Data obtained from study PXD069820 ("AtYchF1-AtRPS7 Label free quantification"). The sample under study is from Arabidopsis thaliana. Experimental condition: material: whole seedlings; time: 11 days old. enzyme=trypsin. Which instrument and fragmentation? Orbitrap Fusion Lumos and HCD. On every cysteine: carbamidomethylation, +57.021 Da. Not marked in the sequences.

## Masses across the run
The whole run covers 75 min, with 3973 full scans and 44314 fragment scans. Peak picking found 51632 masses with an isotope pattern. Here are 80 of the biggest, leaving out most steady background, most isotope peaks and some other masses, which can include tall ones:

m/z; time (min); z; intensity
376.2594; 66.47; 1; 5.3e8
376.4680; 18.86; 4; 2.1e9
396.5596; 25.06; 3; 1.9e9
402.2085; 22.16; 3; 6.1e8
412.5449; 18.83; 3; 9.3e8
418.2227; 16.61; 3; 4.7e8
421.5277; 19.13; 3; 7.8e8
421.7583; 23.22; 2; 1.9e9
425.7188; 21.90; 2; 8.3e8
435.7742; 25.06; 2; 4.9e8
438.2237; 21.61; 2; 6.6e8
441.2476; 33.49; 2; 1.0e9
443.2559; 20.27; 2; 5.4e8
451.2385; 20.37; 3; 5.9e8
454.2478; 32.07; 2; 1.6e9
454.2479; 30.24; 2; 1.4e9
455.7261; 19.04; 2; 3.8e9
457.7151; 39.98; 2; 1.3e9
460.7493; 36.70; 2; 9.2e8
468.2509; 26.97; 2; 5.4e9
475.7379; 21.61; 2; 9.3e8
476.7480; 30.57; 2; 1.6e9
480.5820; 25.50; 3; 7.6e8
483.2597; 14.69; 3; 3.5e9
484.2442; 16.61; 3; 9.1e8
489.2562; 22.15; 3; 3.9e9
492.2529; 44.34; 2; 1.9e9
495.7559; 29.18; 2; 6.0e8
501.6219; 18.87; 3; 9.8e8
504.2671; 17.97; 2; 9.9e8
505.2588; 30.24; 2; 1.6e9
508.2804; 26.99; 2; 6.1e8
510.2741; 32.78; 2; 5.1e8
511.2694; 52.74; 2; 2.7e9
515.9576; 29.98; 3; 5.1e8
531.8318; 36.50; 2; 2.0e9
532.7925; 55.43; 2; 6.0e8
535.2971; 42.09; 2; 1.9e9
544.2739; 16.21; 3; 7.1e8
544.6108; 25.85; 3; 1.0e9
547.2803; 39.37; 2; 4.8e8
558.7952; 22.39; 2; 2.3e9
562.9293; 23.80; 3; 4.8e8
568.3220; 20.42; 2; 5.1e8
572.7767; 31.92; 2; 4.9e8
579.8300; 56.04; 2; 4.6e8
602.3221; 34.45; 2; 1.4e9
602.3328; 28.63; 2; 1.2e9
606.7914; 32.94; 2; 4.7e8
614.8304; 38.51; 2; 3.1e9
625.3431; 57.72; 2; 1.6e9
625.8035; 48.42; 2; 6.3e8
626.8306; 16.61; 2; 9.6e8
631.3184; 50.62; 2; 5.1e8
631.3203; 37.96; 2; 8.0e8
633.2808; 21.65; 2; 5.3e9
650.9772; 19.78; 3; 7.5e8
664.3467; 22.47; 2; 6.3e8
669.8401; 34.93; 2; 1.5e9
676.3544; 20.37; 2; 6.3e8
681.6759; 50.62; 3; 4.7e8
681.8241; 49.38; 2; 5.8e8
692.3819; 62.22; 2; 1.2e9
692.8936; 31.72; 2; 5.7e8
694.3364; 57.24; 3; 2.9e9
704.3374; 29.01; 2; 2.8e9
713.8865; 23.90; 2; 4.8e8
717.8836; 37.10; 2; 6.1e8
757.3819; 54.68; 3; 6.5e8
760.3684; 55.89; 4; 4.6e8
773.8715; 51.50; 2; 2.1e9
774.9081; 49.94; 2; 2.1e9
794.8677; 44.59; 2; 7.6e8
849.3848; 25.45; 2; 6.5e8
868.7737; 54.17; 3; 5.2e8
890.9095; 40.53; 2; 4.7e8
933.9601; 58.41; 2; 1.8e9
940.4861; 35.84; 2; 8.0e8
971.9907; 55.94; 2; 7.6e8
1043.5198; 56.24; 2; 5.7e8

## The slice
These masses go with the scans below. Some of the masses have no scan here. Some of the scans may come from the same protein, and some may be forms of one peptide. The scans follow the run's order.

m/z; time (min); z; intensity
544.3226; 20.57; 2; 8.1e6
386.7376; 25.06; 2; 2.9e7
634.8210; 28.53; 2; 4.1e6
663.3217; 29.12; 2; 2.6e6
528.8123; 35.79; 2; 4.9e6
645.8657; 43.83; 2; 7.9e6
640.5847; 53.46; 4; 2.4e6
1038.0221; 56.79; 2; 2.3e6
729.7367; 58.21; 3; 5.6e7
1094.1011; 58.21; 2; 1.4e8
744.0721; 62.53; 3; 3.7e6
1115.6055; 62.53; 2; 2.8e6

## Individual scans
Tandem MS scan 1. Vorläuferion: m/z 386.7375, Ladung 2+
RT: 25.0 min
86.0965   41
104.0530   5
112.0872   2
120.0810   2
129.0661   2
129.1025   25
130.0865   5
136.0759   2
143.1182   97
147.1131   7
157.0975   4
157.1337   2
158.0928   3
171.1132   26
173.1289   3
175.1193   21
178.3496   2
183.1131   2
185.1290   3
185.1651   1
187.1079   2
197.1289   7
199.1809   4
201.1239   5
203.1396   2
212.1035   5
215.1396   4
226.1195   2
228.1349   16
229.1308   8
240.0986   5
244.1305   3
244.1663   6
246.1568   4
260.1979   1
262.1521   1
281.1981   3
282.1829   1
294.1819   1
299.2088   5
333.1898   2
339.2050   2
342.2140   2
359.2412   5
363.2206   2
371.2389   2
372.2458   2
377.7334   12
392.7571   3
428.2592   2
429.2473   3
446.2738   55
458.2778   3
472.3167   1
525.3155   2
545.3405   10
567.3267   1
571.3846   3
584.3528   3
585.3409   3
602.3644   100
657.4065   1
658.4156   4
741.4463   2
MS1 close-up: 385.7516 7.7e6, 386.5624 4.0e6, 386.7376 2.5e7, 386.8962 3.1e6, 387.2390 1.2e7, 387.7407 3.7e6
Suggested sequence: GLGVSLAR, 99%
Protein: Germin-like protein subfamily 3 member 3 (GER3, P94072)
Interpreted peaks: 175.1193 (y1); 246.1568 (y2); 359.2412 (y3); 446.2738 (y4); 545.3405 (y5); 602.3644 (y6); 171.1132 (b2); 228.1349 (b3); 158.0928 (y1-NH3); 229.1308 (y2-NH3); 342.2140 (y3-NH3); 428.2592 (y4-H2O); 429.2473 (y4-NH3); 584.3528 (y6-H2O); 585.3409 (y6-NH3); 143.1182 (a2); 377.7334 (prec-H2O++); 129.1025 (GV-CO internal); 157.0975 (GV internal); 157.1337 (LA-CO internal); 173.1289 (SL-CO internal); 183.1131 (SL-H2O internal); 185.1290 (LA internal); 187.1079 (VS internal); 201.1239 (SL internal); 226.1195 (GVS-H2O internal); 244.1305 (GVS internal); 86.0965 (immonium L/I); 112.0872 (immonium R-NH3)

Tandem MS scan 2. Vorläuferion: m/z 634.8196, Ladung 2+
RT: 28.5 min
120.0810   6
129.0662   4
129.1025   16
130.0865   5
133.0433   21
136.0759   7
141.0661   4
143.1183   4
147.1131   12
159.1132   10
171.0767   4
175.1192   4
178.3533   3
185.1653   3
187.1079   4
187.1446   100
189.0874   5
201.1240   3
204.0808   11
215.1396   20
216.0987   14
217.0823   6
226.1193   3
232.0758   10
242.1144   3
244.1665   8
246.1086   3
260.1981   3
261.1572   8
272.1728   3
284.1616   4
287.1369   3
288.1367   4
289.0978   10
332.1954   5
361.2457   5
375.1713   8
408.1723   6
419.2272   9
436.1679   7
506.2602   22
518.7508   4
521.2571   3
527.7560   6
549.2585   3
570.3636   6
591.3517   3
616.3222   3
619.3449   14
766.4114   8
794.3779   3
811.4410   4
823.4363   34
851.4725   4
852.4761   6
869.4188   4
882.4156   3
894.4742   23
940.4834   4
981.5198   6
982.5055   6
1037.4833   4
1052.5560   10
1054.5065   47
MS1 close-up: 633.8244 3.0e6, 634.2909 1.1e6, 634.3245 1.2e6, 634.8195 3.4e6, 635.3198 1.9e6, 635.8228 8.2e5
Suggested sequence: TICAGFISSANK, 99%
Protein: Germin-like protein subfamily 3 member 3 (GER3, P94072)
Interpreted peaks: 147.1131 (y1); 261.1572 (y2); 332.1954 (y3); 419.2272 (y4); 506.2602 (y5); 619.3449 (y6); 766.4114 (y7); 823.4363 (y8); 894.4742 (y9); 1054.5065 (y10); 527.7560 (y10++); 215.1396 (b2); 375.1713 (b3); 129.1025 (y1-H2O); 130.0865 (y1-NH3); 1037.4833 (y10-NH3); 518.7508 (y10-H2O++); 187.1446 (a2); 129.0662 (AG internal); 201.1240 (IS internal); 204.0808 (CA-CO internal); 232.0758 (CA internal); 246.1086 (SSA internal); 289.0978 (CAG internal); 436.1679 (CAGF internal); 120.0810 (immonium F); 133.0433 (immonium C(cam))

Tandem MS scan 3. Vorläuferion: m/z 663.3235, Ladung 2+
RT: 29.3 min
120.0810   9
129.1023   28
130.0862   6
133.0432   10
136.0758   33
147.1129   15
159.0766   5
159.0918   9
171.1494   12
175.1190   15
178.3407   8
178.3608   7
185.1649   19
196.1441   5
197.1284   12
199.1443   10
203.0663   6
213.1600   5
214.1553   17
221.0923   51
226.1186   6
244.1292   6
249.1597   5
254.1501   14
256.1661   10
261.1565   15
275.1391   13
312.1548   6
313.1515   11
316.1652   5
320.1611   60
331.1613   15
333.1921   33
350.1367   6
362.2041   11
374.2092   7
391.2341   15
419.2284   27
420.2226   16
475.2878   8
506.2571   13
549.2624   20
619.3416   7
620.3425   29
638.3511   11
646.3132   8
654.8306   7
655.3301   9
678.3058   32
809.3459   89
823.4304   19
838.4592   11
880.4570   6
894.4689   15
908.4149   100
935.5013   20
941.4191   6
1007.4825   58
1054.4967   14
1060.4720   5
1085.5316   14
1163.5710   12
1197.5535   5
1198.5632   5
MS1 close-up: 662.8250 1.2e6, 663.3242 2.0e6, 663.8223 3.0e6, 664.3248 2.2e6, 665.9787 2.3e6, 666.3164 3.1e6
Relative to scan 2, this peptide measures about 57.01 Da heavier. The peaks in common include scan 2's y1, y2, y4, y5, y6, y8, y9 and y10.
Suggested sequence: GTICAGFISSANK, 90%
Protein: Germin-like protein subfamily 3 member 3 (GER3, P94072)
Interpreted peaks: 147.1129 (y1); 261.1565 (y2); 419.2284 (y4); 506.2571 (y5); 619.3416 (y6); 823.4304 (y8); 894.4689 (y9); 1054.4967 (y10); 159.0766 (b2); 129.1023 (y1-H2O); 130.0862 (y1-NH3); 244.1292 (y2-NH3); 254.1501 (b3-H2O); 120.0810 (immonium F); 133.0432 (immonium C(cam))

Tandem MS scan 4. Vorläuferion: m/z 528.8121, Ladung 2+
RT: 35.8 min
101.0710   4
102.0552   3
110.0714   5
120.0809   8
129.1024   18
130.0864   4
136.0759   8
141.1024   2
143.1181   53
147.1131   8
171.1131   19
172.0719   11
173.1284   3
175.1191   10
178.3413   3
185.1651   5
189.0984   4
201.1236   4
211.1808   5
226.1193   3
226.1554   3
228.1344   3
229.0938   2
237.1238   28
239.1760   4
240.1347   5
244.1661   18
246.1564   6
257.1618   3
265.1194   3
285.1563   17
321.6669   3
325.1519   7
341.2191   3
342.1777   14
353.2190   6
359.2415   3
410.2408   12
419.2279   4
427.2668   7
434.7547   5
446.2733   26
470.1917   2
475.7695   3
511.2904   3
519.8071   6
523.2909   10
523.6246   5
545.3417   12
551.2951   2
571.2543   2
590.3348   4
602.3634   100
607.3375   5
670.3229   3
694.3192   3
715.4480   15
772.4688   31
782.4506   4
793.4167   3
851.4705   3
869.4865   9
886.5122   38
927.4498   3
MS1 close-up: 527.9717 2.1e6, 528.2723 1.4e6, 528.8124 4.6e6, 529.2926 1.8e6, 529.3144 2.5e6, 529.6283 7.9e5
Compared with scan 1, the neutral mass is about 284.15 Da heavier. Recurring here: that scan's b2, y1, y2, y3, y4, y5 and y6.
Suggested sequence: GINGLGVSLAR, 99%
Protein: Germin-like protein subfamily 3 member 3 (GER3, P94072)
Interpreted peaks: 175.1191 (y1); 246.1564 (y2); 359.2415 (y3); 446.2733 (y4); 545.3417 (y5); 602.3634 (y6); 715.4480 (y7); 772.4688 (y8); 886.5122 (y9); 171.1131 (b2); 285.1563 (b3); 342.1777 (b4); 869.4865 (y9-NH3); 434.7547 (y9-H2O++); 325.1519 (b4-NH3); 143.1181 (a2); 257.1618 (a3); 519.8071 (prec-H2O++); 172.0719 (NG internal); 173.1284 (SL-CO internal); 201.1236 (SL internal); 228.1344 (IN internal)

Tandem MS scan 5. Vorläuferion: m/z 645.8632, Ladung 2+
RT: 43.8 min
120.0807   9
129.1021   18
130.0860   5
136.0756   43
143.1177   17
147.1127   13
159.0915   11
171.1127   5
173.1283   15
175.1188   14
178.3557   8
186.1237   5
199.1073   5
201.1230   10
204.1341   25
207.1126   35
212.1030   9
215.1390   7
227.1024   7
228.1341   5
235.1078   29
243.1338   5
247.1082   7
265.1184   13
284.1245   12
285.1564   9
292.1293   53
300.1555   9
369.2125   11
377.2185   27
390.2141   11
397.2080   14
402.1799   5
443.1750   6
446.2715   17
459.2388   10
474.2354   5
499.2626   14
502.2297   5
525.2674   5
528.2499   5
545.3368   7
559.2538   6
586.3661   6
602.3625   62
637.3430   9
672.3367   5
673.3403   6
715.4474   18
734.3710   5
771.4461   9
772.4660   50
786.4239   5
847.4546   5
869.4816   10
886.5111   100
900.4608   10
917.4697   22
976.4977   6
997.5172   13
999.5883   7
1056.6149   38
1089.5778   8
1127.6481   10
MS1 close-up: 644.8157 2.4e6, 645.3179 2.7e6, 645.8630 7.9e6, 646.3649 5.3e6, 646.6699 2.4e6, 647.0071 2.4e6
Relative to scan 4, this peptide measures about 234.10 Da heavier. The peaks in common include scan 4's y1, y4, y5, y6, y7, y8 and y9.
Suggested sequence: YAGINGLGVSLAR, 99%
Protein: Germin-like protein subfamily 3 member 3 (GER3, P94072)
Interpreted peaks: 175.1188 (y1); 446.2715 (y4); 545.3368 (y5); 602.3625 (y6); 715.4474 (y7); 772.4660 (y8); 886.5111 (y9); 999.5883 (y10); 1056.6149 (y11); 1127.6481 (y12); 235.1078 (b2); 292.1293 (b3); 869.4816 (y9-NH3); 502.2297 (b5-NH3); 559.2538 (b6-NH3); 672.3367 (b7-NH3); 207.1126 (a2); 637.3430 (prec-NH3++); 143.1177 (GI-CO internal); 171.1127 (GI internal); 173.1283 (SL-CO internal); 201.1230 (SL internal); 228.1341 (IN internal); 285.1564 (GIN internal); 136.0756 (immonium Y)

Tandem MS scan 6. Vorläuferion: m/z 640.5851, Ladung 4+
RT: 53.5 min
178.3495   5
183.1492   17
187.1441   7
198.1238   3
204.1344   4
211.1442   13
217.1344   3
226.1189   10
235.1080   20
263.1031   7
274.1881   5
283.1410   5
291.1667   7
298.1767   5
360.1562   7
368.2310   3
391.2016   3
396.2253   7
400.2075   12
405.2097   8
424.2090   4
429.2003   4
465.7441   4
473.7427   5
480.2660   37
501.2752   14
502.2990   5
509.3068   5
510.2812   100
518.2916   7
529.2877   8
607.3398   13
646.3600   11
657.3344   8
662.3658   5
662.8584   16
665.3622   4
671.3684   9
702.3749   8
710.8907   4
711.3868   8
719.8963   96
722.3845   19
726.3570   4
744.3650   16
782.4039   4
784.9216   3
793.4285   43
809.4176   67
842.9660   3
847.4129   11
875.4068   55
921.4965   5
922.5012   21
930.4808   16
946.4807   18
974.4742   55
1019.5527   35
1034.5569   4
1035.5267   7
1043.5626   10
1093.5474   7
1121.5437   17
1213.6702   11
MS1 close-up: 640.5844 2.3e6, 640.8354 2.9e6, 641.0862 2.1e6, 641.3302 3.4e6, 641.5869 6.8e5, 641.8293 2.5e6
Suggested sequence: TLNRGDSMVFPQGLLHFQLNSGK, 99%
Protein: Germin-like protein subfamily 3 member 3 (GER3, P94072)
Interpreted peaks: 204.1344 (y2); 291.1667 (y3); 405.2097 (y4); 518.2916 (y5); 793.4285 (y7); 930.4808 (y8); 465.7441 (y8++); 1043.5626 (y9); 1213.6702 (y11); 607.3398 (y11++); 671.3684 (y12++); 719.8963 (y13++); 480.2660 (y13+++); 529.2877 (y14+++); 842.9660 (y15++); 782.4039 (y21+++); 657.3344 (b6); 744.3650 (b7); 875.4068 (b8); 974.4742 (b9); 1121.5437 (b10); 662.3658 (y12-H2O++); 662.8584 (y12-NH3++); 710.8907 (y13-H2O++); 711.3868 (y13-NH3++); 784.9216 (y14-NH3++); 726.3570 (b7-H2O); 429.2003 (b8-H2O++); 187.1441 (a2); 847.4129 (a8); 946.4807 (a9); 1093.5474 (a10); 198.1238 (PQ-CO internal); 226.1189 (PQ internal); 283.1410 (PQG internal); 396.2253 (PQGL internal); 509.3068 (PQGLL internal)
Probable co-eluting peptide: DFPLSGYVEVR, 2+, precursor 641.33. Ions: 263.1031 (b2); 274.1881 (y2); 360.1562 (b3); 502.2990 (y4); 665.3622 (y5); 722.3845 (y6); 809.4176 (y7); 922.5012 (y8); 1019.5527 (y9)

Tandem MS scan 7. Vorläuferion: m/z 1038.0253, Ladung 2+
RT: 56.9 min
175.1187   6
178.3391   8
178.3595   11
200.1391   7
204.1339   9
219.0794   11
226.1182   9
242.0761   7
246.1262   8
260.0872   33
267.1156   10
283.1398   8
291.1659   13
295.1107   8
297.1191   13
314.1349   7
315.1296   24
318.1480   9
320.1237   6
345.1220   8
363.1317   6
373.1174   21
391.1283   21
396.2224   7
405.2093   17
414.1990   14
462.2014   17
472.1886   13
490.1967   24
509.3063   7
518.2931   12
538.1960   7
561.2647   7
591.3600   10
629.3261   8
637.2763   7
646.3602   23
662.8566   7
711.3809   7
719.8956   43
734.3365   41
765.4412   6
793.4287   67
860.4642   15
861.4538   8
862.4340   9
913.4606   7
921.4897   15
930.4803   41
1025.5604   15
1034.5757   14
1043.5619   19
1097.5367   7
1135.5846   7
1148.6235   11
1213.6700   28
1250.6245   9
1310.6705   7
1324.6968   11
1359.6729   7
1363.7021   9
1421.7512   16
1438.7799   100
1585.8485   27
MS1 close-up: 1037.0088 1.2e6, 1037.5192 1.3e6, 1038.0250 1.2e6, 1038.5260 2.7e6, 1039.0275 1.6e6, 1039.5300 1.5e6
Compared with scan 6, this peptide measures about 484.28 Da lighter. Shared peaks include scan 6's y2, y3, y4, y5, y8, y9, y11 and y13++. Shifted by that mass: that scan's b7 to 260.0872 (b3 here), b8 to 391.1283 (b4 here), b9 to 490.1967 (b5 here).
Suggested sequence: GDSMVFPQGLLHFQLNSGK, 99%
Protein: Germin-like protein subfamily 3 member 3 (GER3, P94072)
Interpreted peaks: 204.1339 (y2); 291.1659 (y3); 405.2093 (y4); 518.2931 (y5); 930.4803 (y8); 1043.5619 (y9); 1213.6700 (y11); 1438.7799 (y13); 719.8956 (y13++); 1585.8485 (y14); 260.0872 (b3); 391.1283 (b4); 490.1967 (b5); 629.3261 (y6-NH3); 913.4606 (y8-NH3); 1025.5604 (y9-H2O); 1324.6968 (y12-NH3); 662.8566 (y12-NH3++); 1421.7512 (y13-NH3); 711.3809 (y13-NH3++); 242.0761 (b3-H2O); 373.1174 (b4-H2O); 472.1886 (b5-H2O); 363.1317 (a4); 462.2014 (a5); 219.0794 (SM internal); 226.1182 (PQ internal); 283.1398 (PQG internal); 318.1480 (SMV internal); 396.2224 (PQGL internal); 509.3063 (PQGLL internal)

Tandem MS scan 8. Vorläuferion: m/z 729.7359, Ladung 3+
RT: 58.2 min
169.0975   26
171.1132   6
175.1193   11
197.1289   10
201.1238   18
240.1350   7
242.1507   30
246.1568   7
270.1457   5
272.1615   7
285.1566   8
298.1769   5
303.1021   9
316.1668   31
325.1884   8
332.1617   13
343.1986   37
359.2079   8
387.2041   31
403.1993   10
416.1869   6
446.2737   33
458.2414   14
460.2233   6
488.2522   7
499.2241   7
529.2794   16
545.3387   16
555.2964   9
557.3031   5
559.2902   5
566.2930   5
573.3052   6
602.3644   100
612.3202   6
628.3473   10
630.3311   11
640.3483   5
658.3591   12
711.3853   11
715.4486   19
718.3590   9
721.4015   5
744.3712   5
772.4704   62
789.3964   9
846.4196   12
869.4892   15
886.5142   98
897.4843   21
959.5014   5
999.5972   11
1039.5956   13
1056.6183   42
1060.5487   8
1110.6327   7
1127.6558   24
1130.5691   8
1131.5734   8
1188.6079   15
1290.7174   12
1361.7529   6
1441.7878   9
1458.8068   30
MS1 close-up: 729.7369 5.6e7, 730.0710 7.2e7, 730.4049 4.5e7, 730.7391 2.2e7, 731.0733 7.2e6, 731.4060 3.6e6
Against scan 5, the neutral mass is about 896.47 Da heavier. The peaks in common include scan 5's y5, y6, y7, y8, y9, y10, y11 and y12. Moved by the same mass: scan 5's b3 to 1188.6079 (b13 here).
Suggested sequence: AAVTPAFAPAYAGINGLGVSLAR, 99%
Protein: Germin-like protein subfamily 3 member 3 (GER3, P94072)
Interpreted peaks: 175.1193 (y1); 246.1568 (y2); 446.2737 (y4); 545.3387 (y5); 602.3644 (y6); 715.4486 (y7); 772.4704 (y8); 886.5142 (y9); 999.5972 (y10); 1056.6183 (y11); 1127.6558 (y12); 1290.7174 (y13); 1361.7529 (y14); 1458.8068 (y15); 242.1507 (b3); 343.1986 (b4); 658.3591 (b7); 897.4843 (b10); 1060.5487 (b11); 1188.6079 (b13); 869.4892 (y9-NH3); 1039.5956 (y11-NH3); 1110.6327 (y12-NH3); 1441.7878 (y15-NH3); 721.4015 (y15-NH3++); 325.1884 (b4-H2O); 640.3483 (b7-H2O); 711.3853 (b8-H2O); 169.0975 (PA internal); 171.1132 (AV internal); 201.1238 (VT internal); 240.1350 (APA internal); 270.1457 (TPA internal); 272.1615 (AVT internal); 285.1566 (GIN internal); 298.1769 (VTP internal); 316.1668 (PAF internal); 332.1617 (PAY internal); 387.2041 (PAFA internal); 403.1993 (APAY internal); 460.2233 (PAYAG internal); 555.2964 (PAFAPA internal); 573.3052 (PAYAGI internal)

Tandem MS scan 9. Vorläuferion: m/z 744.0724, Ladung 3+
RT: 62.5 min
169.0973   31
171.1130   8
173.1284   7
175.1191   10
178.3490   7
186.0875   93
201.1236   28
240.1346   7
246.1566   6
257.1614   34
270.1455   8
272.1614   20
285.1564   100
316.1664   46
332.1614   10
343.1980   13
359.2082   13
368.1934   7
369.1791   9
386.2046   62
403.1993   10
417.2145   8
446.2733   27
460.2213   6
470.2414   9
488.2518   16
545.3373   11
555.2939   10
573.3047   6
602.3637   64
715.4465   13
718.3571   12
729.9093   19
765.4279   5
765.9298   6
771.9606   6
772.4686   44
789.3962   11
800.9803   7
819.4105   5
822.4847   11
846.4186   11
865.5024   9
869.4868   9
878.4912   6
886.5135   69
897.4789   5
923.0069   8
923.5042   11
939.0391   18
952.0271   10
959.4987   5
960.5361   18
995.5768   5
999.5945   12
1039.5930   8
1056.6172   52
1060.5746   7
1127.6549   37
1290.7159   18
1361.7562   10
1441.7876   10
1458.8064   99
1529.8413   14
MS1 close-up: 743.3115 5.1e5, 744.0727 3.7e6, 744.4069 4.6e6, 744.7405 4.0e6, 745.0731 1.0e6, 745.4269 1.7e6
Relative to scan 8, the neutral mass is about 43.01 Da heavier. Recurring here: that scan's y8, y9, y10, y11, y12, y13, y14 and y15. Shifted by that mass: that scan's b3 to 285.1564, b4 to 386.2046.
Suggested sequence: (+43.01)-AAVTPAFAPAYAGINGLGVSLAR, 85%; alternatively anything else, 15%
Protein: Germin-like protein subfamily 3 member 3 (GER3, P94072)
Interpreted peaks: 175.1191 (y1); 246.1566 (y2); 446.2733 (y4); 545.3373 (y5); 602.3637 (y6); 715.4465 (y7); 772.4686 (y8); 886.5135 (y9); 999.5945 (y10); 1056.6172 (y11); 1127.6549 (y12); 1290.7159 (y13); 1361.7562 (y14); 1458.8064 (y15); 729.9093 (y15++); 1529.8413 (y16); 765.4279 (y16++); 923.0069 (y19++); 186.0875 (b2); 285.1564 (b3); 386.2046 (b4); 869.4868 (y9-NH3); 1039.5930 (y11-NH3); 1441.7876 (y15-NH3); 368.1934 (b4-H2O); 257.1614 (a3); 169.0973 (PA internal); 171.1130 (AV internal); 173.1284 (VT-CO internal); 201.1236 (VT internal); 240.1346 (APA internal); 270.1455 (TPA internal); 272.1614 (AVT internal); 316.1664 (PAF internal); 332.1614 (PAY internal); 403.1993 (APAY internal); 417.2145 (TPAF internal); 460.2213 (PAYAG internal); 555.2939 (PAFAPA internal); 573.3047 (PAYAGI internal); 765.9298 (y16++ iso1); 923.5042 (y19++ iso1)

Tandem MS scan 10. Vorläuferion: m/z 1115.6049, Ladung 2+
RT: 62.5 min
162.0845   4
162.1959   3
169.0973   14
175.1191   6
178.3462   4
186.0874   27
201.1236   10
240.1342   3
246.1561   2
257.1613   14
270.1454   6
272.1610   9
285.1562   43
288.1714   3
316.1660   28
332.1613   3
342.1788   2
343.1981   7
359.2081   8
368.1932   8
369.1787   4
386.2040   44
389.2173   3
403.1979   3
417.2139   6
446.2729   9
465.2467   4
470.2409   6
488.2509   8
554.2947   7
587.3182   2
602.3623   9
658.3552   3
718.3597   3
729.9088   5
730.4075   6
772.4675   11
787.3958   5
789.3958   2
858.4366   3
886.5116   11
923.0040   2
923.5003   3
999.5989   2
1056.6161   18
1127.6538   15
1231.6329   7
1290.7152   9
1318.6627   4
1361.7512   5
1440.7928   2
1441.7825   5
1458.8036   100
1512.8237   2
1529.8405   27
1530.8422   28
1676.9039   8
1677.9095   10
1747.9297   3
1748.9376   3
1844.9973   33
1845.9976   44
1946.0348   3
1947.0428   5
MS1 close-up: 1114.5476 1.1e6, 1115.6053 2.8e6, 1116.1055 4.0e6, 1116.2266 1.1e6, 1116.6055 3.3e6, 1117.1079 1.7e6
Same neutral mass as scan 9, at another charge and at about the same time. The peaks in common include scan 9's y11, y12, y13, y14, y15, y15++, y16 and y19++.
Suggested sequence: (+43.01)-AAVTPAFAPAYAGINGLGVSLAR, 90%
Protein: Germin-like protein subfamily 3 member 3 (GER3, P94072)
Interpreted peaks: 175.1191 (y1); 246.1561 (y2); 446.2729 (y4); 602.3623 (y6); 772.4675 (y8); 886.5116 (y9); 999.5989 (y10); 1056.6161 (y11); 1127.6538 (y12); 1290.7152 (y13); 1361.7512 (y14); 1458.8036 (y15); 729.9088 (y15++); 1529.8405 (y16); 1676.9039 (y17); 1844.9973 (y19); 923.0040 (y19++); 1946.0348 (y20); 186.0874 (b2); 285.1562 (b3); 386.2040 (b4); 554.2947 (b6); 1440.7928 (y15-H2O); 1441.7825 (y15-NH3); 1512.8237 (y16-NH3); 368.1932 (b4-H2O); 465.2467 (b5-H2O); 257.1613 (a3); 169.0973 (PA internal); 201.1236 (VT internal); 240.1342 (APA internal); 270.1454 (TPA internal); 272.1610 (AVT internal); 316.1660 (PAF internal); 332.1613 (PAY internal); 342.1788 (GING internal); 403.1979 (APAY internal); 417.2139 (TPAF internal); 730.4075 (y15++ iso1); 923.5003 (y19++ iso1); 1530.8422 (y16 iso1); 1677.9095 (y17 iso1); 1845.9976 (y19 iso1); 1947.0428 (y20 iso1)

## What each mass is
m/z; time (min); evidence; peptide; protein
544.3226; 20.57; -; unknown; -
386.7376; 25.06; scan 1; GLGVSLAR; GER3
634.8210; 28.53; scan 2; TICAGFISSANK; GER3
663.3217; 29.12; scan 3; GTICAGFISSANK; GER3
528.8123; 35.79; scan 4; GINGLGVSLAR; GER3
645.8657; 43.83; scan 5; YAGINGLGVSLAR; GER3
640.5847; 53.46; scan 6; TLNRGDSMVFPQGLLHFQLNSGK; GER3
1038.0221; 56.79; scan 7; GDSMVFPQGLLHFQLNSGK; GER3
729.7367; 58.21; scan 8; AAVTPAFAPAYAGINGLGVSLAR; GER3
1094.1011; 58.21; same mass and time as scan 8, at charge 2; AAVTPAFAPAYAGINGLGVSLAR; GER3
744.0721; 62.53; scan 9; (+43.01)-AAVTPAFAPAYAGINGLGVSLAR; GER3
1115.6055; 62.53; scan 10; (+43.01)-AAVTPAFAPAYAGINGLGVSLAR; GER3

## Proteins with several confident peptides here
- Scans 1, 2, 3, 4, 5, 6, 7, 8, 9 and 10: 8 peptides of Germin-like protein subfamily 3 member 3 (GER3, P94072). These scans cover residues 69-91, 117-129 and 134-156 of its 211 residues.